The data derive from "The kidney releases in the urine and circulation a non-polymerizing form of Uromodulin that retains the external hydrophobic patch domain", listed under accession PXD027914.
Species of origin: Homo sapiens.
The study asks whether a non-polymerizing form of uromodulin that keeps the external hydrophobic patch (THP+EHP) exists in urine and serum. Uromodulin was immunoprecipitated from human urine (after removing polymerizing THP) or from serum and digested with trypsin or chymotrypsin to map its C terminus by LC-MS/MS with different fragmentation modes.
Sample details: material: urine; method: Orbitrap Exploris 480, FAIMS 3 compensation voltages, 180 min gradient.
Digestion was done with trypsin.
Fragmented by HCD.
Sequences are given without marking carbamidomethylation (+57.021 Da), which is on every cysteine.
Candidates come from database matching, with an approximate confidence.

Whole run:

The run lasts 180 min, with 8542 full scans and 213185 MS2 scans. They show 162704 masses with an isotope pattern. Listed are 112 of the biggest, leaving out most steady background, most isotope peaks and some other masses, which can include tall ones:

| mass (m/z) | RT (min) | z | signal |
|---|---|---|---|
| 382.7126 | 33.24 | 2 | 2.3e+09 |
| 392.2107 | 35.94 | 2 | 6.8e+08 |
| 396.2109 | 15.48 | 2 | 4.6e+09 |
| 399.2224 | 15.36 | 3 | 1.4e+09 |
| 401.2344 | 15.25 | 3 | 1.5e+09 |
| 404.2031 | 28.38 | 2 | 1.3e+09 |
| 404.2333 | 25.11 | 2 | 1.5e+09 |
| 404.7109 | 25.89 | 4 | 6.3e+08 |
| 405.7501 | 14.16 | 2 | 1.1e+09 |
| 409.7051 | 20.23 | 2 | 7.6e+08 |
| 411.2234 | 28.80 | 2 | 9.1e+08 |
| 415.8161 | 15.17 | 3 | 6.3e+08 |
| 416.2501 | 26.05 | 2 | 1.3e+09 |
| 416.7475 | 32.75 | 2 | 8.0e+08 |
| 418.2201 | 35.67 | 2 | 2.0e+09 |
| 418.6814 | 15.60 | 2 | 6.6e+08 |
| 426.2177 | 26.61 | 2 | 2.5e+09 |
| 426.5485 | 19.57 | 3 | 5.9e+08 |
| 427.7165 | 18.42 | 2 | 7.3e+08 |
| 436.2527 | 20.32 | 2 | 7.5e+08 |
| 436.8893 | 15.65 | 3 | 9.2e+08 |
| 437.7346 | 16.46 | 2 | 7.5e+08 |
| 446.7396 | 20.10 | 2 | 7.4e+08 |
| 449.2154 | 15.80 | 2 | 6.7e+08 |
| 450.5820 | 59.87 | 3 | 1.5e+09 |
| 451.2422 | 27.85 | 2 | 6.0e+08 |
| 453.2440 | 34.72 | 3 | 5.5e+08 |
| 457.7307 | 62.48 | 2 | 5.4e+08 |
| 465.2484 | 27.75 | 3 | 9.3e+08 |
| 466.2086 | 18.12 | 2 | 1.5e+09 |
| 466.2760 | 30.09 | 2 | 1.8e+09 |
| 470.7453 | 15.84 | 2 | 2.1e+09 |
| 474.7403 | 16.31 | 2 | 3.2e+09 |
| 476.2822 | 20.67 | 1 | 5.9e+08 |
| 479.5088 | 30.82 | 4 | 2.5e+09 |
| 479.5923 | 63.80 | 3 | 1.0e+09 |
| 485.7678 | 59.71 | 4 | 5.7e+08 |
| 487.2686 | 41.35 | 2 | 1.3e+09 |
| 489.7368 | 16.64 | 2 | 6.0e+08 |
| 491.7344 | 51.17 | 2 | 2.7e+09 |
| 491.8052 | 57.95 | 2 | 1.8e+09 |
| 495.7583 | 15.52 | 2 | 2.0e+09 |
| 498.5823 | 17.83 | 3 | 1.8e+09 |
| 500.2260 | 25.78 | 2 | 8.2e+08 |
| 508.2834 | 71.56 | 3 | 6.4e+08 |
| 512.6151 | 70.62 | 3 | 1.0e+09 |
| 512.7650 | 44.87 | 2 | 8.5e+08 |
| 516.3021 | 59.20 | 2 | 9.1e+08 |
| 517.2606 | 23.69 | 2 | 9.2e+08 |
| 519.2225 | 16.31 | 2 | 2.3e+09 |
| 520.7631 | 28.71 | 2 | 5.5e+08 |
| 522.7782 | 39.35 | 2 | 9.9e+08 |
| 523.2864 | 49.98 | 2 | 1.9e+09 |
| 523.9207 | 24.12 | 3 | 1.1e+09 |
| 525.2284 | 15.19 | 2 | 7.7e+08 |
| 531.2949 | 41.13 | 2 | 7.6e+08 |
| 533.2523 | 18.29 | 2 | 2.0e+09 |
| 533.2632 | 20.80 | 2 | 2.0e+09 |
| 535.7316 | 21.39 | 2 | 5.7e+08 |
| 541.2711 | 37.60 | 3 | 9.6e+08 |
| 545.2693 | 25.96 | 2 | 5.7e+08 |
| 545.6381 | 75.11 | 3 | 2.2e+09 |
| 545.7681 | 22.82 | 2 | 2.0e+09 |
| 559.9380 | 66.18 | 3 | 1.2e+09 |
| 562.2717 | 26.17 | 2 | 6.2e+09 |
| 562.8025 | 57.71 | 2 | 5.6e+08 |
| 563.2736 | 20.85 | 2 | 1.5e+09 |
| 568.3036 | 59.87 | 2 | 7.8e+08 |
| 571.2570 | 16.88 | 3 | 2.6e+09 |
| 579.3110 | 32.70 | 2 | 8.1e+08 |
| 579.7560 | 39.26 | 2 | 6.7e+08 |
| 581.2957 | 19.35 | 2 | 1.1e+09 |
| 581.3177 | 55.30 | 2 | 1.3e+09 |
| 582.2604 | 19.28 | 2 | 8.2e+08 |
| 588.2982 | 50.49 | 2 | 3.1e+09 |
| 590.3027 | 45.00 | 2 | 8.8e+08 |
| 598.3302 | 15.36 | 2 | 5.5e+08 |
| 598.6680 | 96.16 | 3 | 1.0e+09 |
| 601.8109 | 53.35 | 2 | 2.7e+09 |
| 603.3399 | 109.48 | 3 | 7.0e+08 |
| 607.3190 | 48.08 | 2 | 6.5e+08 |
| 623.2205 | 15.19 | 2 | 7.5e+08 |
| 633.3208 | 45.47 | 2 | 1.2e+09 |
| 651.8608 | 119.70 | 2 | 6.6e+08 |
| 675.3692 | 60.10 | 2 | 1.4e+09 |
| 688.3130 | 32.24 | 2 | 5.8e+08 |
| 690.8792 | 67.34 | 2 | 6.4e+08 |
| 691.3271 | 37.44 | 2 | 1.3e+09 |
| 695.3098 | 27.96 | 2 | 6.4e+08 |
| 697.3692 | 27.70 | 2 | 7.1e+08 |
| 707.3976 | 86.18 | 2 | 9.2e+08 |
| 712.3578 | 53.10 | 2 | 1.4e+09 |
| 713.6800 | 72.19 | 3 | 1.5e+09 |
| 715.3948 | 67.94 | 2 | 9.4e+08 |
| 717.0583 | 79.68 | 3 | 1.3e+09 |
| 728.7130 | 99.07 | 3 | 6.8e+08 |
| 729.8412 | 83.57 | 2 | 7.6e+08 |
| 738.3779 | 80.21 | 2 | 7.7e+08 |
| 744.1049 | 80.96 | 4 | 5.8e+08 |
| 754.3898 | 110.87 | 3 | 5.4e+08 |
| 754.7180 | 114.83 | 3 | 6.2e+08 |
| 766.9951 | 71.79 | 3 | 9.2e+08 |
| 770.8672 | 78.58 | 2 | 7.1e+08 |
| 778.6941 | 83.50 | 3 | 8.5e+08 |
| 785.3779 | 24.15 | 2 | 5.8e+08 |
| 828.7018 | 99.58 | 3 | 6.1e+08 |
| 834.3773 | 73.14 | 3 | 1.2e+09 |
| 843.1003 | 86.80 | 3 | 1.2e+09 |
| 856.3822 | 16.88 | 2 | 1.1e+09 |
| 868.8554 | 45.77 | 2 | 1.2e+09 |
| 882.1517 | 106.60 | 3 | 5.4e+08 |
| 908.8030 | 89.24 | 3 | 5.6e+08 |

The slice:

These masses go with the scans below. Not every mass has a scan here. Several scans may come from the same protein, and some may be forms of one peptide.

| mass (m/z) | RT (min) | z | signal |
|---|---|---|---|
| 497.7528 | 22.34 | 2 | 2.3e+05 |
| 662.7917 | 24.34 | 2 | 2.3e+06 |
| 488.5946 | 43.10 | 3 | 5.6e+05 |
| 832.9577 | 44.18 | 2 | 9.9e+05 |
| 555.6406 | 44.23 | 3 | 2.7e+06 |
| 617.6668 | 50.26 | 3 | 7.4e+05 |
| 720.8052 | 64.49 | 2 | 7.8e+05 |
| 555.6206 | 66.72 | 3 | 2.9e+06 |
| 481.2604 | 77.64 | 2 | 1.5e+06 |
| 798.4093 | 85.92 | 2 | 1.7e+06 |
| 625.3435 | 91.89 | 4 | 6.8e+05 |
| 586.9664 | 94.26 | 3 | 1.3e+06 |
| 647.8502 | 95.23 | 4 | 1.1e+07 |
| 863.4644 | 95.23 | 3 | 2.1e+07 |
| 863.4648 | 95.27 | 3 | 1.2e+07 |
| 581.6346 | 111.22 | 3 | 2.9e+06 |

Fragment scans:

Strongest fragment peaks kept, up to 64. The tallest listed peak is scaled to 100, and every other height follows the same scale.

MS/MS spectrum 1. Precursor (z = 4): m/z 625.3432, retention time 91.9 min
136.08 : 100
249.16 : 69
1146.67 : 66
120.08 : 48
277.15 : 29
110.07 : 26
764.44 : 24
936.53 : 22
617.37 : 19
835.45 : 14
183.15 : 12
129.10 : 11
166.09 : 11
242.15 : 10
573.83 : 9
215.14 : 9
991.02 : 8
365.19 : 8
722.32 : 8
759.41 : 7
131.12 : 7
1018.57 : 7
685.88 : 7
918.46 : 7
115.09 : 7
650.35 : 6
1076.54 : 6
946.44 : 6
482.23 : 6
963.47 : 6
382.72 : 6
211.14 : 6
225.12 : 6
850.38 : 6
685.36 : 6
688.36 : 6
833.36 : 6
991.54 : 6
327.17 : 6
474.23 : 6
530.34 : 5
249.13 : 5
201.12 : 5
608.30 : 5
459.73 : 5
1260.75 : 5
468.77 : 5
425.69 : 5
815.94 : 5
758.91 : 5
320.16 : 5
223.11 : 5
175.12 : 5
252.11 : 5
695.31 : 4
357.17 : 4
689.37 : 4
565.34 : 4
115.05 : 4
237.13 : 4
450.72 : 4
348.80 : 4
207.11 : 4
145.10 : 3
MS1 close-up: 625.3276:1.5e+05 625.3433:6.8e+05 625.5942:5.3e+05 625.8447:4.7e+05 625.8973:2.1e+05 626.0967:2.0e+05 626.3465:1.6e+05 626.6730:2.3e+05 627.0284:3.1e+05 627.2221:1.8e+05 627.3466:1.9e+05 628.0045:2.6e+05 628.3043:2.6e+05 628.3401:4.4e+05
Interpretation: LYLQDNQINHIPLTAFSNLRK
Match confidence: 90%
Other candidates: none
Fragment ions:
136.08 : 100 (immonium Y)
249.16 : 69 (a2+)
1146.67 : 66 (y10+)
120.08 : 48 (immonium F)
277.15 : 29 (b2+)
110.07 : 26 (immonium H)
764.44 : 24 (y6+)
936.53 : 22 (y8+)
617.37 : 19 (y5+)
835.45 : 14 (?)
183.15 : 12 (internal-IP-CO)
129.10 : 11 (y1-H2O+)
166.09 : 11 (?)
242.15 : 10 (internal-LQ)
573.83 : 9 (y10++)
215.14 : 9 (internal-LT)
991.02 : 8 (y17++)
365.19 : 8 (internal-INH)
722.32 : 8 (?)
759.41 : 7 (?)
131.12 : 7 (?)
1018.57 : 7 (?)
685.88 : 7 (?)
918.46 : 7 (?)
115.09 : 7 (?)
650.35 : 6 (?)
1076.54 : 6 (?)
946.44 : 6 (?)
482.23 : 6 (?)
963.47 : 6 (?)
382.72 : 6 (y6++)
211.14 : 6 (internal-IP)
225.12 : 6 (?)
850.38 : 6 (?)
685.36 : 6 (?)
688.36 : 6 (?)
833.36 : 6 (?)
991.54 : 6 (?)
327.17 : 6 (?)
474.23 : 6 (?)
530.34 : 5 (y4+)
249.13 : 5 (?)
201.12 : 5 (?)
608.30 : 5 (?)
459.73 : 5 (?)
1260.75 : 5 (?)
468.77 : 5 (y8++)
425.69 : 5 (?)
815.94 : 5 (?)
758.91 : 5 (?)
320.16 : 5 (internal-TAF)
223.11 : 5 (?)
175.12 : 5 (?)
252.11 : 5 (internal-NH)
695.31 : 4 (?)
357.17 : 4 (internal-LQD)
689.37 : 4 (?)
565.34 : 4 (?)
115.05 : 4 (?)
237.13 : 4 (?)
450.72 : 4 (?)
348.80 : 4 (?)
207.11 : 4 (?)
145.10 : 3 (?)

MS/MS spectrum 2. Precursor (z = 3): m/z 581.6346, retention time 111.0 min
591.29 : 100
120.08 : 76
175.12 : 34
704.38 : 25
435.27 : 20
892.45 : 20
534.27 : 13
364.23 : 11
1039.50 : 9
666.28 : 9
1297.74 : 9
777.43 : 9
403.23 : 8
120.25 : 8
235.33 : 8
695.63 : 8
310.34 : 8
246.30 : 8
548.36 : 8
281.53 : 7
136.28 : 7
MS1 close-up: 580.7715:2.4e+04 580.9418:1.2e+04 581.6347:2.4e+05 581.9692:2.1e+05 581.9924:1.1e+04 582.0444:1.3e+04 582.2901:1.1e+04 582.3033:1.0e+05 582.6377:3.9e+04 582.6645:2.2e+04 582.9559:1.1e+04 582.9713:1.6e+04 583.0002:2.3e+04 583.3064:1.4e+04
Interpretation: LLHALGGDDFLGMLN(+0.98)R
Match confidence: 98%
Other candidates: none
Fragment ions:
591.29 : 100 (y5+)
120.08 : 76 (immonium F)
175.12 : 34 (y1+)
704.38 : 25 (y6+)
435.27 : 20 (b4+)
892.45 : 20 (b9+)
534.27 : 13 (y4+)
364.23 : 11 (b3+)
1039.50 : 9 (b10+)
666.28 : 9 (?)
1297.74 : 9 (?)
777.43 : 9 (b8+)
403.23 : 8 (y3+)
120.25 : 8 (?)
235.33 : 8 (?)
695.63 : 8 (?)
310.34 : 8 (?)
246.30 : 8 (?)
548.36 : 8 (b5+)
281.53 : 7 (?)
136.28 : 7 (?)

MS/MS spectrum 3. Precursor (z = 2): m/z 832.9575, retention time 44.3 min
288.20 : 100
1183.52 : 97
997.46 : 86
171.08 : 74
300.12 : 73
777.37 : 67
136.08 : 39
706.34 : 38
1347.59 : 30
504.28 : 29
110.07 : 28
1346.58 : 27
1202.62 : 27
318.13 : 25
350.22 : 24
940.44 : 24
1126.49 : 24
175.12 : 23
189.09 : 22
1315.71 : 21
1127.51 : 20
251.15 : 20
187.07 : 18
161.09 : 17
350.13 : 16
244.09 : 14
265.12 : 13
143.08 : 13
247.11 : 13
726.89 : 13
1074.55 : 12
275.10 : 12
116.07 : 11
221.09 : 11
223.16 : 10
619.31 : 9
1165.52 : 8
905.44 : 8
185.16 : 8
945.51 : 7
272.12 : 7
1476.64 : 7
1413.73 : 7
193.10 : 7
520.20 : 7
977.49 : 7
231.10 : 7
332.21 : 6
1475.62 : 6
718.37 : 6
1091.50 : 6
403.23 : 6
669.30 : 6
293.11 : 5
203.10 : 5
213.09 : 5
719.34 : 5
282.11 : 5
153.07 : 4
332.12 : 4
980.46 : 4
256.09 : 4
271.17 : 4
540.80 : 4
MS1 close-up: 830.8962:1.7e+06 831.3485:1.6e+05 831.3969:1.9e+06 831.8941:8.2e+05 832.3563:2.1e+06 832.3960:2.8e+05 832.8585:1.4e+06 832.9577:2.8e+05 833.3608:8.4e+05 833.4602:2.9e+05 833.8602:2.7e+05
Interpretation: VLHLQENNIQTISR
Match confidence: 90%
Other candidates: none
Fragment ions:
288.20 : 100 (?)
1183.52 : 97 (?)
997.46 : 86 (?)
171.08 : 74 (?)
300.12 : 73 (?)
777.37 : 67 (?)
136.08 : 39 (?)
706.34 : 38 (?)
1347.59 : 30 (?)
504.28 : 29 (?)
110.07 : 28 (immonium H)
1346.58 : 27 (?)
1202.62 : 27 (y10+)
318.13 : 25 (?)
350.22 : 24 (b3+)
940.44 : 24 (?)
1126.49 : 24 (?)
175.12 : 23 (y1+)
189.09 : 22 (?)
1315.71 : 21 (y11+)
1127.51 : 20 (?)
251.15 : 20 (?)
187.07 : 18 (?)
161.09 : 17 (?)
350.13 : 16 (?)
244.09 : 14 (?)
265.12 : 13 (?)
143.08 : 13 (?)
247.11 : 13 (?)
726.89 : 13 (y12++)
1074.55 : 12 (y9+)
275.10 : 12 (?)
116.07 : 11 (?)
221.09 : 11 (?)
223.16 : 10 (?)
619.31 : 9 (?)
1165.52 : 8 (?)
905.44 : 8 (?)
185.16 : 8 (a2+)
945.51 : 7 (y8+)
272.12 : 7 (?)
1476.64 : 7 (?)
1413.73 : 7 (?)
193.10 : 7 (?)
520.20 : 7 (?)
977.49 : 7 (?)
231.10 : 7 (?)
332.21 : 6 (b3-H2O+)
1475.62 : 6 (?)
718.37 : 6 (y12-NH3++)
1091.50 : 6 (?)
403.23 : 6 (?)
669.30 : 6 (?)
293.11 : 5 (?)
203.10 : 5 (?)
213.09 : 5 (?)
719.34 : 5 (?)
282.11 : 5 (?)
153.07 : 4 (?)
332.12 : 4 (?)
980.46 : 4 (?)
256.09 : 4 (?)
271.17 : 4 (?)
540.80 : 4 (?)

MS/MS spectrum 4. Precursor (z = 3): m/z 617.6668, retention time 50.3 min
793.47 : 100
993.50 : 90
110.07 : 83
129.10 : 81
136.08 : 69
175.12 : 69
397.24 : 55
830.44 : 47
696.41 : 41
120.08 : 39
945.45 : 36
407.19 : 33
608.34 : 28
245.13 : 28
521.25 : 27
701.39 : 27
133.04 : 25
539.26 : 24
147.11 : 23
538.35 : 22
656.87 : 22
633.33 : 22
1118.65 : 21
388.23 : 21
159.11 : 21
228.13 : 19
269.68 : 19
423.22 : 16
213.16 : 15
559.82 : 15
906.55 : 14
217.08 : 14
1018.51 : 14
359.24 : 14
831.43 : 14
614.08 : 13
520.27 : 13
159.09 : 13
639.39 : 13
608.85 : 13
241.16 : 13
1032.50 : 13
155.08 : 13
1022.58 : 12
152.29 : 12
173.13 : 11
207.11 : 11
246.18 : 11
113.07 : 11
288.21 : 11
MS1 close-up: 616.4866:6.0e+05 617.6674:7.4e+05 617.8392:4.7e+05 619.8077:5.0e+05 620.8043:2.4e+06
Interpretation: NSLSHPPPDLPGTHLIR
Match confidence: 98%
Other candidates: none
Fragment ions:
793.47 : 100 (y7+)
993.50 : 90 (?)
110.07 : 83 (immonium H)
129.10 : 81 (?)
136.08 : 69 (?)
175.12 : 69 (y1+)
397.24 : 55 (y7++)
830.44 : 47 (b16-NH3++)
696.41 : 41 (y6+)
120.08 : 39 (?)
945.45 : 36 (b9+)
407.19 : 33 (b8-NH3++)
608.34 : 28 (y11++)
245.13 : 28 (?)
521.25 : 27 (b5-H2O+)
701.39 : 27 (?)
133.04 : 25 (?)
539.26 : 24 (b5+)
147.11 : 23 (?)
538.35 : 22 (y4+)
656.87 : 22 (y12++)
633.33 : 22 (?)
1118.65 : 21 (y10+)
388.23 : 21 (y7-H2O++)
159.11 : 21 (?)
228.13 : 19 (?)
269.68 : 19 (y4++)
423.22 : 16 (?)
213.16 : 15 (?)
559.82 : 15 (y10++)
906.55 : 14 (y8+)
217.08 : 14 (?)
1018.51 : 14 (?)
359.24 : 14 (?)
831.43 : 14 (?)
614.08 : 13 (?)
520.27 : 13 (internal-PPPDL)
159.09 : 13 (?)
639.39 : 13 (y5+)
608.85 : 13 (?)
241.16 : 13 (?)
1032.50 : 13 (?)
155.08 : 13 (internal-PG)
1022.58 : 12 (?)
152.29 : 12 (?)
173.13 : 11 (?)
207.11 : 11 (?)
246.18 : 11 (?)
113.07 : 11 (?)
288.21 : 11 (y2+)

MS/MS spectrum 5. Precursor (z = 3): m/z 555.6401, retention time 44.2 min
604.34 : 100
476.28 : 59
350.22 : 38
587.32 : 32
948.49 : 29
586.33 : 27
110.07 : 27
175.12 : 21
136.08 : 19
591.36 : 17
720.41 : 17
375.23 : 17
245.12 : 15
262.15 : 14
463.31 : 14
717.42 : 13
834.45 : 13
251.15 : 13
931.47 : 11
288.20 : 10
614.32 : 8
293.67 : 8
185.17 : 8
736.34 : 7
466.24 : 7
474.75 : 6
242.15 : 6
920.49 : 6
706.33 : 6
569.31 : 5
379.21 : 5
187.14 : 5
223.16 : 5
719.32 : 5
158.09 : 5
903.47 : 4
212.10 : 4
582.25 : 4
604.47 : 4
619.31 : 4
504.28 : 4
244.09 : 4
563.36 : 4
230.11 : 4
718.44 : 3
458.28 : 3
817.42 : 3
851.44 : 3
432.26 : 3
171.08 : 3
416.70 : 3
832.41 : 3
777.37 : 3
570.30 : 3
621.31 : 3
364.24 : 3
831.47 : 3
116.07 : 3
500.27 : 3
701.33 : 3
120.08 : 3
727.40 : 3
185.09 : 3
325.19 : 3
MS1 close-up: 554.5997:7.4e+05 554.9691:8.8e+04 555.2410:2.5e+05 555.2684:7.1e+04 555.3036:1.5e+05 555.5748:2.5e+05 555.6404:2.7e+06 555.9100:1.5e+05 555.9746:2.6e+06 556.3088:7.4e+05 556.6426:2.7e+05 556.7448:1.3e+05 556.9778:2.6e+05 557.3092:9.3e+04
Interpretation: VLHLQENNIQTISR
Match confidence: 99%
Other candidates: none
Fragment ions:
604.34 : 100 (y5+)
476.28 : 59 (y4+)
350.22 : 38 (b3+)
587.32 : 32 (y5-NH3+)
948.49 : 29 (b8+)
586.33 : 27 (y5-H2O+)
110.07 : 27 (immonium H)
175.12 : 21 (y1+)
136.08 : 19 (?)
591.36 : 17 (b5+)
720.41 : 17 (b6+)
375.23 : 17 (y3+)
245.12 : 15 (y2-NH3+)
262.15 : 14 (y2+)
463.31 : 14 (b4+)
717.42 : 13 (y6+)
834.45 : 13 (b7+)
251.15 : 13 (internal-LH)
931.47 : 11 (b8-NH3+)
288.20 : 10 (?)
614.32 : 8 (?)
293.67 : 8 (y5-H2O++)
185.17 : 8 (a2+)
736.34 : 7 (?)
466.24 : 7 (b8-NH3++)
474.75 : 6 (b8++)
242.15 : 6 (internal-LQ)
920.49 : 6 (a8+)
706.33 : 6 (?)
569.31 : 5 (?)
379.21 : 5 (internal-HLQ)
187.14 : 5 (?)
223.16 : 5 (internal-LH-CO)
719.32 : 5 (?)
158.09 : 5 (y1-NH3+)
903.47 : 4 (?)
212.10 : 4 (internal-QT-H2O)
582.25 : 4 (?)
604.47 : 4 (?)
619.31 : 4 (?)
504.28 : 4 (?)
244.09 : 4 (internal-EN)
563.36 : 4 (a5+)
230.11 : 4 (internal-QT)
718.44 : 3 (?)
458.28 : 3 (y4-H2O+)
817.42 : 3 (b7-NH3+)
851.44 : 3 (?)
432.26 : 3 (?)
171.08 : 3 (?)
416.70 : 3 (?)
832.41 : 3 (?)
777.37 : 3 (?)
570.30 : 3 (?)
621.31 : 3 (?)
364.24 : 3 (internal-LHL)
831.47 : 3 (y7+)
116.07 : 3 (?)
500.27 : 3 (?)
701.33 : 3 (?)
120.08 : 3 (?)
727.40 : 3 (?)
185.09 : 3 (?)
325.19 : 3 (?)

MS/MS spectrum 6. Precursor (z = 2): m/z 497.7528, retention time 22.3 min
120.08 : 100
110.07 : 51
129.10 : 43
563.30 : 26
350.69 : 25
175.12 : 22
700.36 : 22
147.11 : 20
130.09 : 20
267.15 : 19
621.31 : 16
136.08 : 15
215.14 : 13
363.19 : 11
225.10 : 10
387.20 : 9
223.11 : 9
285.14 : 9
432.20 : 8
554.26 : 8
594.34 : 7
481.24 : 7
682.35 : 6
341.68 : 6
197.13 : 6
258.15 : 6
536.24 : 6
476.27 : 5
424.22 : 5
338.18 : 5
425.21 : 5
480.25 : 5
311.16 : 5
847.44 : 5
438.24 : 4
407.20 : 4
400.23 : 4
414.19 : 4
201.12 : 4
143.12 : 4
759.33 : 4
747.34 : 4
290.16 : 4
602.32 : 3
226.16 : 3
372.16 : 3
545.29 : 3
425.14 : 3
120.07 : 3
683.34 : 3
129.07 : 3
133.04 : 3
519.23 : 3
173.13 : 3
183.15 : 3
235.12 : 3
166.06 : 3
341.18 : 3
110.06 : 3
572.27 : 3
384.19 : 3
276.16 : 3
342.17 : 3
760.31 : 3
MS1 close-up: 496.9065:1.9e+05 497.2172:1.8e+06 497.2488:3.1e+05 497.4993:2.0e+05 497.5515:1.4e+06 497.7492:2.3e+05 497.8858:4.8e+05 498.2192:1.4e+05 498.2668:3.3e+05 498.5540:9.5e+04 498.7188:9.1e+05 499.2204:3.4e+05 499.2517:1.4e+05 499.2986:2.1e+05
Interpretation: FFHSLSEK
Match confidence: 99%
Other candidates: none
Fragment ions:
120.08 : 100 (immonium F)
110.07 : 51 (immonium H)
129.10 : 43 (y1-H2O+)
563.30 : 26 (y5+)
350.69 : 25 (y6++)
175.12 : 22 (?)
700.36 : 22 (y6+)
147.11 : 20 (y1+)
130.09 : 20 (y1-NH3+)
267.15 : 19 (a2+)
621.31 : 16 (?)
136.08 : 15 (?)
215.14 : 13 (?)
363.19 : 11 (y3+)
225.10 : 10 (internal-HS)
387.20 : 9 (?)
223.11 : 9 (?)
285.14 : 9 (internal-FH)
432.20 : 8 (b3+)
554.26 : 8 (?)
594.34 : 7 (?)
481.24 : 7 (?)
682.35 : 6 (y6-H2O+)
341.68 : 6 (y6-H2O++)
197.13 : 6 (?)
258.15 : 6 (y2-H2O+)
536.24 : 6 (?)
476.27 : 5 (y4+)
424.22 : 5 (y7++)
338.18 : 5 (internal-HSL)
425.21 : 5 (internal-HSLS)
480.25 : 5 (?)
311.16 : 5 (?)
847.44 : 5 (y7+)
438.24 : 4 (?)
407.20 : 4 (?)
400.23 : 4 (?)
414.19 : 4 (b3-H2O+)
201.12 : 4 (internal-SL)
143.12 : 4 (?)
759.33 : 4 (?)
747.34 : 4 (?)
290.16 : 4 (?)
602.32 : 3 (?)
226.16 : 3 (?)
372.16 : 3 (internal-FHS)
545.29 : 3 (y5-H2O+)
425.14 : 3 (?)
120.07 : 3 (?)
683.34 : 3 (y6-NH3+)
129.07 : 3 (?)
133.04 : 3 (?)
519.23 : 3 (b4+)
173.13 : 3 (internal-SL-CO)
183.15 : 3 (?)
235.12 : 3 (?)
166.06 : 3 (?)
341.18 : 3 (?)
110.06 : 3 (?)
572.27 : 3 (?)
384.19 : 3 (?)
276.16 : 3 (y2+)
342.17 : 3 (y6-NH3++)
760.31 : 3 (?)

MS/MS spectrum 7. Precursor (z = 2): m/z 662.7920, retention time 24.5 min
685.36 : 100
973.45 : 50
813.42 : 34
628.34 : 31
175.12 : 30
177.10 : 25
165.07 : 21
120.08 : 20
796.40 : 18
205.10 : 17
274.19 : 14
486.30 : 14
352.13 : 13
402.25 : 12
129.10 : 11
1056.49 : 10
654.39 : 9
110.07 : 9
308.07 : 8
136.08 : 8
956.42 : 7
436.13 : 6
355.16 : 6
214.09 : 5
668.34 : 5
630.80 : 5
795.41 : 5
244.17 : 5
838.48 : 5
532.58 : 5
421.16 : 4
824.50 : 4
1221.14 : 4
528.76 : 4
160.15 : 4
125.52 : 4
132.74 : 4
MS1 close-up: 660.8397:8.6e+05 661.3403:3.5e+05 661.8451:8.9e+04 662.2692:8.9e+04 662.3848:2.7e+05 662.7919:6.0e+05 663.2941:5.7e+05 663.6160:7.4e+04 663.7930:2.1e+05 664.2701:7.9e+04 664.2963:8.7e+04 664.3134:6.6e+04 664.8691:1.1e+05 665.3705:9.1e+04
Interpretation: GFM(+15.99)CQGPEQVR
Match confidence: 99%
Other candidates: none
Fragment ions:
685.36 : 100 (y6+)
973.45 : 50 (y8+)
813.42 : 34 (y7+)
628.34 : 31 (y5+)
175.12 : 30 (y1+)
177.10 : 25 (a2+)
165.07 : 21 (?)
120.08 : 20 (immonium F)
796.40 : 18 (y7-NH3+)
205.10 : 17 (b2+)
274.19 : 14 (y2+)
486.30 : 14 (?)
352.13 : 13 (b3+)
402.25 : 12 (y3+)
129.10 : 11 (?)
1056.49 : 10 (y9-CH4SO+)
654.39 : 9 (?)
110.07 : 9 (?)
308.07 : 8 (internal-M(+15.99)C)
136.08 : 8 (?)
956.42 : 7 (y8-NH3+)
436.13 : 6 (internal-M(+15.99)CQ)
355.16 : 6 (internal-PEQ)
214.09 : 5 (?)
668.34 : 5 (y6-NH3+)
630.80 : 5 (parent-CH4SO++)
795.41 : 5 (y7-H2O+)
244.17 : 5 (?)
838.48 : 5 (?)
532.58 : 5 (?)
421.16 : 4 (?)
824.50 : 4 (?)
1221.14 : 4 (?)
528.76 : 4 (?)
160.15 : 4 (?)
125.52 : 4 (?)
132.74 : 4 (?)

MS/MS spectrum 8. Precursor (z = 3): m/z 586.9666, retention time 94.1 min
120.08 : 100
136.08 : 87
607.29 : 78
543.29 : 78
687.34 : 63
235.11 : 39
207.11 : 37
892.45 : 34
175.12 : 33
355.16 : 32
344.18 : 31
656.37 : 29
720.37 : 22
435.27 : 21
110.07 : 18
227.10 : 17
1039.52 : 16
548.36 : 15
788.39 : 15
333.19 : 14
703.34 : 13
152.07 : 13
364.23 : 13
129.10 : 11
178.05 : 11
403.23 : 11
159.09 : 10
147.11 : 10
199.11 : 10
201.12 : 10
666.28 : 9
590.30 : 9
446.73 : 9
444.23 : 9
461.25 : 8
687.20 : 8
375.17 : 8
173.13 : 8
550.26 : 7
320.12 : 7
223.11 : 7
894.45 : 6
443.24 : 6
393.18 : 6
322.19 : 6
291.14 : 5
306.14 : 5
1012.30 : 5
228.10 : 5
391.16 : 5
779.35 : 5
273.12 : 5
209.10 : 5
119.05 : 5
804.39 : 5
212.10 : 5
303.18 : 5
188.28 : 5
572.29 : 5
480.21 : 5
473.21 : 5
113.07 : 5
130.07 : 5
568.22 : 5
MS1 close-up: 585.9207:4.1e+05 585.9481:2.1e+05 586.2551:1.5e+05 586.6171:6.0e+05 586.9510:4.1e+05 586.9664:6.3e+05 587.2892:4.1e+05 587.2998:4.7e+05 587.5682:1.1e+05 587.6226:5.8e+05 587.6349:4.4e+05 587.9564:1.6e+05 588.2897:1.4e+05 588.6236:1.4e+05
Compared with scan 2, the neutral mass is about 16.00 Da heavier. Shared peaks include that scan's b3+, b4+, b5+, b9+, b10+, y1+ and y3+. Shifted by that mass: scan 2's y4+ to 550.26, y5+ to 607.29, y6+ to 720.37.
Interpretation: LLHALGGDDFLGM(+15.99)LN(+0.98)R
Match confidence: 98%
Other candidates: none
Fragment ions:
120.08 : 100 (immonium F)
136.08 : 87 (?)
607.29 : 78 (y5+)
543.29 : 78 (y5-CH4SO+)
687.34 : 63 (?)
235.11 : 39 (?)
207.11 : 37 (?)
892.45 : 34 (b9+)
175.12 : 33 (y1+)
355.16 : 32 (?)
344.18 : 31 (?)
656.37 : 29 (y6-CH4SO+)
720.37 : 22 (y6+)
435.27 : 21 (b4+)
110.07 : 18 (immonium H)
227.10 : 17 (?)
1039.52 : 16 (b10+)
548.36 : 15 (b5+)
788.39 : 15 (?)
333.19 : 14 (?)
703.34 : 13 (y6-NH3+)
152.07 : 13 (?)
364.23 : 13 (b3+)
129.10 : 11 (?)
178.05 : 11 (?)
403.23 : 11 (y3+)
159.09 : 10 (?)
147.11 : 10 (?)
199.11 : 10 (?)
201.12 : 10 (?)
666.28 : 9 (?)
590.30 : 9 (?)
446.73 : 9 (b9++)
444.23 : 9 (?)
461.25 : 8 (?)
687.20 : 8 (?)
375.17 : 8 (?)
173.13 : 8 (?)
550.26 : 7 (y4+)
320.12 : 7 (?)
223.11 : 7 (?)
894.45 : 6 (?)
443.24 : 6 (?)
393.18 : 6 (?)
322.19 : 6 (internal-LHA)
291.14 : 5 (?)
306.14 : 5 (?)
1012.30 : 5 (?)
228.10 : 5 (?)
391.16 : 5 (?)
779.35 : 5 (?)
273.12 : 5 (y2-NH3+)
209.10 : 5 (?)
119.05 : 5 (?)
804.39 : 5 (?)
212.10 : 5 (?)
303.18 : 5 (?)
188.28 : 5 (?)
572.29 : 5 (?)
480.21 : 5 (?)
473.21 : 5 (?)
113.07 : 5 (?)
130.07 : 5 (?)
568.22 : 5 (?)

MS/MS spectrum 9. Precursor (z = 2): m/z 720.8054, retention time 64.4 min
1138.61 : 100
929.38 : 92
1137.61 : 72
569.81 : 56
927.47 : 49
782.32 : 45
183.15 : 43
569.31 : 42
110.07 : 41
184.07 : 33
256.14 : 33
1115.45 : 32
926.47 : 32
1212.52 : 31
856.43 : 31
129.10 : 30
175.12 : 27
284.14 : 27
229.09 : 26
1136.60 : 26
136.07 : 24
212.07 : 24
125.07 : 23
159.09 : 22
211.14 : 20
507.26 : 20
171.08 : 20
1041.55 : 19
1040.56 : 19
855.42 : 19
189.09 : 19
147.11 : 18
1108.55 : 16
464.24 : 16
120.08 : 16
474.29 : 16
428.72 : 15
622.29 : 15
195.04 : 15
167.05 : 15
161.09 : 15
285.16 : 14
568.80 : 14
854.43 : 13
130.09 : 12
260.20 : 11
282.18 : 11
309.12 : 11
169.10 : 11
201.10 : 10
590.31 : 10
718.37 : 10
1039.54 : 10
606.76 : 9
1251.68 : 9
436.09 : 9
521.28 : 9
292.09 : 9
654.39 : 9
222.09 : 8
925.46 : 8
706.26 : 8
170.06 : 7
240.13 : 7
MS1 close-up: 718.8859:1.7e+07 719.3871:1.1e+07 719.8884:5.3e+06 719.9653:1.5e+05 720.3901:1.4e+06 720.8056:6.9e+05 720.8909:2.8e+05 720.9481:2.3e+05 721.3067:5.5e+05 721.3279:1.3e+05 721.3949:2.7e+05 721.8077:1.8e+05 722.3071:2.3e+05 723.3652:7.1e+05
Interpretation: NNPWFCDCSIK
Match confidence: 99%
Other candidates: none
Fragment ions:
1138.61 : 100 (?)
929.38 : 92 (y7+)
1137.61 : 72 (?)
569.81 : 56 (?)
927.47 : 49 (?)
782.32 : 45 (y6+)
183.15 : 43 (?)
569.31 : 42 (?)
110.07 : 41 (?)
184.07 : 33 (?)
256.14 : 33 (?)
1115.45 : 32 (?)
926.47 : 32 (?)
1212.52 : 31 (y9+)
856.43 : 31 (?)
129.10 : 30 (y1-H2O+)
175.12 : 27 (?)
284.14 : 27 (?)
229.09 : 26 (b2+)
1136.60 : 26 (?)
136.07 : 24 (?)
212.07 : 24 (b2-NH3+)
125.07 : 23 (?)
159.09 : 22 (immonium W)
211.14 : 20 (?)
507.26 : 20 (y4+)
171.08 : 20 (?)
1041.55 : 19 (?)
1040.56 : 19 (?)
855.42 : 19 (?)
189.09 : 19 (?)
147.11 : 18 (y1+)
1108.55 : 16 (?)
464.24 : 16 (?)
120.08 : 16 (immonium F)
474.29 : 16 (?)
428.72 : 15 (?)
622.29 : 15 (y5+)
195.04 : 15 (?)
167.05 : 15 (?)
161.09 : 15 (?)
285.16 : 14 (?)
568.80 : 14 (?)
854.43 : 13 (?)
130.09 : 12 (y1-NH3+)
260.20 : 11 (y2+)
282.18 : 11 (?)
309.12 : 11 (b3-NH3+)
169.10 : 11 (?)
201.10 : 10 (a2+)
590.31 : 10 (?)
718.37 : 10 (?)
1039.54 : 10 (?)
606.76 : 9 (y9++)
1251.68 : 9 (?)
436.09 : 9 (internal-CDC)
521.28 : 9 (?)
292.09 : 9 (?)
654.39 : 9 (?)
222.09 : 8 (?)
925.46 : 8 (?)
706.26 : 8 (internal-PWFCD)
170.06 : 7 (?)
240.13 : 7 (?)

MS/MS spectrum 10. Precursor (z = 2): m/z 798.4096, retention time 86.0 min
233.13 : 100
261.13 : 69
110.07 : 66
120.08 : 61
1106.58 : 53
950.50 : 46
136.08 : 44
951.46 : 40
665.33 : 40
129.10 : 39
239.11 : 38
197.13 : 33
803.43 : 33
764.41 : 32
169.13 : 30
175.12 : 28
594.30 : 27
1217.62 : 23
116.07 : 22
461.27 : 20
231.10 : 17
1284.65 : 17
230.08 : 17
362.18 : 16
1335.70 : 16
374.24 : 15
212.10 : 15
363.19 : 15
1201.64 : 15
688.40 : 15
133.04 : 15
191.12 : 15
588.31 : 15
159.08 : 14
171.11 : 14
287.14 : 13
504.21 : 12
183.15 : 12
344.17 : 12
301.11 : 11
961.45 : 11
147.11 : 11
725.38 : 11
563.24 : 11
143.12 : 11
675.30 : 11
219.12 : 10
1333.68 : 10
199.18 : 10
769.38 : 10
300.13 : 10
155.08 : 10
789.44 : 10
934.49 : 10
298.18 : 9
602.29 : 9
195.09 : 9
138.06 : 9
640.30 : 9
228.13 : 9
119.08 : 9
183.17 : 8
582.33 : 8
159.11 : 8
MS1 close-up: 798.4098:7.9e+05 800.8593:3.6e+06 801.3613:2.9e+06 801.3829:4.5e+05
Interpretation: M(+15.99)LTQGVFDNLSNLK
Match confidence: 99%
Other candidates: none
Fragment ions:
233.13 : 100 (a2+)
261.13 : 69 (b2+)
110.07 : 66 (?)
120.08 : 61 (immonium F)
1106.58 : 53 (y10+)
950.50 : 46 (y8+)
136.08 : 44 (?)
951.46 : 40 (?)
665.33 : 40 (?)
129.10 : 39 (y1-H2O+)
239.11 : 38 (?)
197.13 : 33 (b2-CH4SO+)
803.43 : 33 (y7+)
764.41 : 32 (?)
169.13 : 30 (?)
175.12 : 28 (?)
594.30 : 27 (?)
1217.62 : 23 (y11-NH3+)
116.07 : 22 (?)
461.27 : 20 (y4+)
231.10 : 17 (?)
1284.65 : 17 (?)
230.08 : 17 (?)
362.18 : 16 (b3+)
1335.70 : 16 (y12+)
374.24 : 15 (y3+)
212.10 : 15 (?)
363.19 : 15 (?)
1201.64 : 15 (?)
688.40 : 15 (y6+)
133.04 : 15 (?)
191.12 : 15 (?)
588.31 : 15 (?)
159.08 : 14 (?)
171.11 : 14 (?)
287.14 : 13 (internal-TQG)
504.21 : 12 (?)
183.15 : 12 (?)
344.17 : 12 (b3-H2O+)
301.11 : 11 (?)
961.45 : 11 (?)
147.11 : 11 (y1+)
725.38 : 11 (?)
563.24 : 11 (?)
143.12 : 11 (?)
675.30 : 11 (?)
219.12 : 10 (?)
1333.68 : 10 (?)
199.18 : 10 (?)
769.38 : 10 (?)
300.13 : 10 (?)
155.08 : 10 (?)
789.44 : 10 (?)
934.49 : 10 (?)
298.18 : 9 (b3-CH4SO+)
602.29 : 9 (?)
195.09 : 9 (?)
138.06 : 9 (?)
640.30 : 9 (?)
228.13 : 9 (?)
119.08 : 9 (?)
183.17 : 8 (?)
582.33 : 8 (b6-CH4SO+)
159.11 : 8 (?)

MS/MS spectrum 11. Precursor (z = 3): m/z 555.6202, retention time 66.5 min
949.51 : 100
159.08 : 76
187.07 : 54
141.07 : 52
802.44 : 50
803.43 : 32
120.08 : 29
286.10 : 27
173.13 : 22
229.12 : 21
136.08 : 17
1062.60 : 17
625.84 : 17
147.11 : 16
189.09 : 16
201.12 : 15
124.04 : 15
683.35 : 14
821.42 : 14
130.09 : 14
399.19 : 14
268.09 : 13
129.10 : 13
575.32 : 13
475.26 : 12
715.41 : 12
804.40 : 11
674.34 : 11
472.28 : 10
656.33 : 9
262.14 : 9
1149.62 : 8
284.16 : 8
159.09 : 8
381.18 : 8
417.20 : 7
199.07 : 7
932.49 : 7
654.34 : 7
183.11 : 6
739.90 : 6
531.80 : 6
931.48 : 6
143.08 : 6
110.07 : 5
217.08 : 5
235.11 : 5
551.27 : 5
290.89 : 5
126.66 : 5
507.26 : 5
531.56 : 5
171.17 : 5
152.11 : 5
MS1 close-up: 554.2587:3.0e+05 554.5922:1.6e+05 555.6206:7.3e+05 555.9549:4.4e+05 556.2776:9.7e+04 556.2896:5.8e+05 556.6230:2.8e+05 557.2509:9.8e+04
Interpretation: GELN(+0.98)TSIFSSRPIDK
Match confidence: 99%
Other candidates: none
Fragment ions:
949.51 : 100 (y8+)
159.08 : 76 (a2+)
187.07 : 54 (b2+)
141.07 : 52 (?)
802.44 : 50 (y7+)
803.43 : 32 (?)
120.08 : 29 (immonium F)
286.10 : 27 (?)
173.13 : 22 (internal-SI-CO)
229.12 : 21 (internal-LN(+0.98))
136.08 : 17 (?)
1062.60 : 17 (y9+)
625.84 : 17 (y11++)
147.11 : 16 (y1+)
189.09 : 16 (internal-TS)
201.12 : 15 (internal-SI)
124.04 : 15 (?)
683.35 : 14 (y12++)
821.42 : 14 (?)
130.09 : 14 (y1-NH3+)
399.19 : 14 (?)
268.09 : 13 (?)
129.10 : 13 (y1-H2O+)
575.32 : 13 (y10++)
475.26 : 12 (y8++)
715.41 : 12 (y6+)
804.40 : 11 (?)
674.34 : 11 (y12-H2O++)
472.28 : 10 (y4+)
656.33 : 9 (?)
262.14 : 9 (y2+)
1149.62 : 8 (y10+)
284.16 : 8 (?)
159.09 : 8 (?)
381.18 : 8 (?)
417.20 : 7 (internal-LN(+0.98)TS)
199.07 : 7 (internal-N(+0.98)T-H2O)
932.49 : 7 (y8-NH3+)
654.34 : 7 (?)
183.11 : 6 (internal-SI-H2O)
739.90 : 6 (y13++)
531.80 : 6 (y9++)
931.48 : 6 (?)
143.08 : 6 (?)
110.07 : 5 (?)
217.08 : 5 (internal-N(+0.98)T)
235.11 : 5 (internal-FS)
551.27 : 5 (?)
290.89 : 5 (?)
126.66 : 5 (?)
507.26 : 5 (?)
531.56 : 5 (?)
171.17 : 5 (?)
152.11 : 5 (?)

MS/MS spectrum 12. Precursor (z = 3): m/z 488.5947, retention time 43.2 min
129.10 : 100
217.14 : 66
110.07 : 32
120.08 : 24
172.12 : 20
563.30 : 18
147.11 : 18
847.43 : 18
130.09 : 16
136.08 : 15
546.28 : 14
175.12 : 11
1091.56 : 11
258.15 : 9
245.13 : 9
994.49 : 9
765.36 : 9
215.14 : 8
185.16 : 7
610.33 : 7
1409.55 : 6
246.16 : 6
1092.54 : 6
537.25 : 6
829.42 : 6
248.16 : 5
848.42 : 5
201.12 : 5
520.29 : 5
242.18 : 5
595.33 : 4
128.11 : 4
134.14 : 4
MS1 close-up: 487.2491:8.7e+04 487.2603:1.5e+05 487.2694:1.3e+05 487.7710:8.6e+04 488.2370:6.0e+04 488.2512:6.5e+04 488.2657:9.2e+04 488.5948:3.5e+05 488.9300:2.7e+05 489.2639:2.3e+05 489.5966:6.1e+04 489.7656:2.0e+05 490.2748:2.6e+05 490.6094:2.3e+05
Against scan 6, the neutral mass is about 469.27 Da heavier. Recurring here: that scan's y1+, y5+ and y7+.
Interpretation: MIKPFFHSLSEK
Match confidence: 99%
Other candidates: none
Fragment ions:
129.10 : 100 (y1-H2O+)
217.14 : 66 (a2+)
110.07 : 32 (immonium H)
120.08 : 24 (immonium F)
172.12 : 20 (?)
563.30 : 18 (y5+)
147.11 : 18 (y1+)
847.43 : 18 (y7+)
130.09 : 16 (y1-NH3+)
136.08 : 15 (?)
546.28 : 14 (y9++)
175.12 : 11 (?)
1091.56 : 11 (y9+)
258.15 : 9 (y2-H2O+)
245.13 : 9 (b2+)
994.49 : 9 (y8+)
765.36 : 9 (?)
215.14 : 8 (?)
185.16 : 7 (?)
610.33 : 7 (y10++)
1409.55 : 6 (?)
246.16 : 6 (?)
1092.54 : 6 (?)
537.25 : 6 (?)
829.42 : 6 (y7-H2O+)
248.16 : 5 (?)
848.42 : 5 (?)
201.12 : 5 (internal-SL)
520.29 : 5 (internal-KPFF)
242.18 : 5 (internal-IK)
595.33 : 4 (?)
128.11 : 4 (?)
134.14 : 4 (?)

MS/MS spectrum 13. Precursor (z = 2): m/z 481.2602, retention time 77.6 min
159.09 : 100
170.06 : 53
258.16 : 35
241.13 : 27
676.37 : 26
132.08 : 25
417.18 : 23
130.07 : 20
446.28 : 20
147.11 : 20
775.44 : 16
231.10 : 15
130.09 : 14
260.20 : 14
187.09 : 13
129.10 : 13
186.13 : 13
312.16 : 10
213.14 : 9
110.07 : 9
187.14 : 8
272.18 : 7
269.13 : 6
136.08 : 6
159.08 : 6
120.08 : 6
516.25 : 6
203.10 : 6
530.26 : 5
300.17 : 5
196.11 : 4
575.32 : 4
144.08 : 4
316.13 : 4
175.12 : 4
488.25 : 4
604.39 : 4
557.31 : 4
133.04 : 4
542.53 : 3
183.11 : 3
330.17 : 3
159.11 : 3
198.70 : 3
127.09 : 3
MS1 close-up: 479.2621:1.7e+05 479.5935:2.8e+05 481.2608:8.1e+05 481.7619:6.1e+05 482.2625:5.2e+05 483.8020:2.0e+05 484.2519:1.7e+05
Interpretation: WVTEWLK
Match confidence: 99%
Other candidates: none
Fragment ions:
159.09 : 100 (immonium W)
170.06 : 53 (?)
258.16 : 35 (a2+)
241.13 : 27 (?)
676.37 : 26 (y5+)
132.08 : 25 (?)
417.18 : 23 (internal-TEW)
130.07 : 20 (?)
446.28 : 20 (y3+)
147.11 : 20 (y1+)
775.44 : 16 (y6+)
231.10 : 15 (internal-TE)
130.09 : 14 (y1-NH3+)
260.20 : 14 (y2+)
187.09 : 13 (?)
129.10 : 13 (y1-H2O+)
186.13 : 13 (?)
312.16 : 10 (internal-VTE-H2O)
213.14 : 9 (?)
110.07 : 9 (?)
187.14 : 8 (?)
272.18 : 7 (internal-WL-CO)
269.13 : 6 (?)
136.08 : 6 (?)
159.08 : 6 (?)
120.08 : 6 (?)
516.25 : 6 (b4+)
203.10 : 6 (internal-TE-CO)
530.26 : 5 (internal-TEWL)
300.17 : 5 (internal-WL)
196.11 : 4 (?)
575.32 : 4 (y4+)
144.08 : 4 (?)
316.13 : 4 (internal-EW)
175.12 : 4 (?)
488.25 : 4 (?)
604.39 : 4 (?)
557.31 : 4 (y4-H2O+)
133.04 : 4 (?)
542.53 : 3 (?)
183.11 : 3 (?)
330.17 : 3 (internal-VTE)
159.11 : 3 (?)
198.70 : 3 (?)
127.09 : 3 (?)

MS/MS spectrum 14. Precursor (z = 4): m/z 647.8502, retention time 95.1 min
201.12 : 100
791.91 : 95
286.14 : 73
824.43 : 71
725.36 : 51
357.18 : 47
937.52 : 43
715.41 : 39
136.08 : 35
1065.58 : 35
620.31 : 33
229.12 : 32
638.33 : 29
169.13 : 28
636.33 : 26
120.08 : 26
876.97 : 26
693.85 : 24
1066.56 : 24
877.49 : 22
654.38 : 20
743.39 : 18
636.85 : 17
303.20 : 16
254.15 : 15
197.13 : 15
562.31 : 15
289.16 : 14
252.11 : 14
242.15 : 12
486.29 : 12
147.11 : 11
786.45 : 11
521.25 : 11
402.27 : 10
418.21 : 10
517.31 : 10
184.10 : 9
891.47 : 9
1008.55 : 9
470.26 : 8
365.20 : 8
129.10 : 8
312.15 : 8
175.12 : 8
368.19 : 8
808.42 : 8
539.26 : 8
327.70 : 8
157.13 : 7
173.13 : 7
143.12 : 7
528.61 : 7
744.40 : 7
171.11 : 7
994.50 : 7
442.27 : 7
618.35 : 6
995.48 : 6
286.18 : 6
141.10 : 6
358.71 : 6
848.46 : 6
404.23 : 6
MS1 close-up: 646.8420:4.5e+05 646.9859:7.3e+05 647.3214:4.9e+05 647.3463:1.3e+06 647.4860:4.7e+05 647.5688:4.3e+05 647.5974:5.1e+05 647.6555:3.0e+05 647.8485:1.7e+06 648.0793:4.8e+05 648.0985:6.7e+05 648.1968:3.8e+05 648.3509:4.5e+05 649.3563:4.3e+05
Interpretation: NHLSSVPVGLPVDLQELRVDENR via the M+2 peak
Match confidence: 99%
Other candidates: none
Fragment ions:
201.12 : 100 (?)
791.91 : 95 (y13++)
286.14 : 73 (?)
824.43 : 71 (?)
725.36 : 51 (?)
357.18 : 47 (internal-DLQ)
937.52 : 43 (?)
715.41 : 39 (?)
136.08 : 35 (?)
1065.58 : 35 (?)
620.31 : 33 (b6-H2O+)
229.12 : 32 (?)
638.33 : 29 (b6+)
169.13 : 28 (?)
636.33 : 26 (y10++)
120.08 : 26 (?)
876.97 : 26 (y15++)
693.85 : 24 (y11++)
1066.56 : 24 (?)
877.49 : 22 (?)
654.38 : 20 (?)
743.39 : 18 (y12++)
636.85 : 17 (?)
303.20 : 16 (?)
254.15 : 15 (internal-PVG)
197.13 : 15 (?)
562.31 : 15 (?)
289.16 : 14 (y2+)
252.11 : 14 (b2+)
242.15 : 12 (?)
486.29 : 12 (?)
147.11 : 11 (?)
786.45 : 11 (?)
521.25 : 11 (b5-H2O+)
402.27 : 10 (?)
418.21 : 10 (y3+)
517.31 : 10 (?)
184.10 : 9 (?)
891.47 : 9 (b9+)
1008.55 : 9 (?)
470.26 : 8 (?)
365.20 : 8 (b3+)
129.10 : 8 (?)
312.15 : 8 (internal-PVD)
175.12 : 8 (y1+)
368.19 : 8 (b7++)
808.42 : 8 (?)
539.26 : 8 (b5+)
327.70 : 8 (?)
157.13 : 7 (?)
173.13 : 7 (?)
143.12 : 7 (?)
528.61 : 7 (?)
744.40 : 7 (?)
171.11 : 7 (?)
994.50 : 7 (?)
442.27 : 7 (?)
618.35 : 6 (?)
995.48 : 6 (?)
286.18 : 6 (?)
141.10 : 6 (?)
358.71 : 6 (?)
848.46 : 6 (y14++)
404.23 : 6 (?)

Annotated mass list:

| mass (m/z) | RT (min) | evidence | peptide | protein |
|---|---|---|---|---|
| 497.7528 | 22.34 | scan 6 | FFHSLSEK | TXN |
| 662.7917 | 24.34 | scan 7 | GFM(+15.99)CQGPEQVR | FLRT2 |
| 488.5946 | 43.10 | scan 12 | MIKPFFHSLSEK | TXN |
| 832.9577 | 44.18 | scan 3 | VLHLQENNIQTISR | FLRT2 |
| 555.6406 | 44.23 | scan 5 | VLHLQENNIQTISR | FLRT2 |
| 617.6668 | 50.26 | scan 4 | NSLSHPPPDLPGTHLIR | FLRT2 |
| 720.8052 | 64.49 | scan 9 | NNPWFCDCSIK | FLRT2 |
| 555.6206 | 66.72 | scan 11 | GELN(+0.98)TSIFSSRPIDK | PCYOX1 |
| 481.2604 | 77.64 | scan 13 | WVTEWLK | FLRT2 |
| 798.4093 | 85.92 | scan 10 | M(+15.99)LTQGVFDNLSNLK | FLRT2 |
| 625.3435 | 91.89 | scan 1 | LYLQDNQINHIPLTAFSNLRK | FLRT2 |
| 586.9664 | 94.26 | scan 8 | LLHALGGDDFLGM(+15.99)LN(+0.98)R | PCYOX1 |
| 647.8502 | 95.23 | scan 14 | NHLSSVPVGLPVDLQELRVDENR via the M+2 peak | FLRT2 |
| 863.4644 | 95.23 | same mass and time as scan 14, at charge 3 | NHLSSVPVGLPVDLQELRVDENR via the M+2 peak | FLRT2 |
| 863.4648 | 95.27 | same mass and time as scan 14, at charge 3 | NHLSSVPVGLPVDLQELRVDENR via the M+2 peak | FLRT2 |
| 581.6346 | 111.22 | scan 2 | LLHALGGDDFLGMLN(+0.98)R | PCYOX1 |

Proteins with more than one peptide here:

- Scans 1, 3, 4, 5, 7, 9, 10, 13 and 14: 8 peptides of Leucine-rich repeat transmembrane protein FLRT2 (FLRT2, O43155). These scans cover residues 113-126, 169-191, 240-277, 290-303, 309-326 and 336-346 of its 660 residues.
- Scans 2, 8 and 11: 2 peptides of Prenylcysteine oxidase 1 (PCYOX1, Q9UHG3). These scans cover residues 182-197 and 350-364 of its 505 residues.
- Scans 6 and 12: 2 peptides of Thioredoxin (TXN, P10599). These scans cover residues 37-48 of its 105 residues.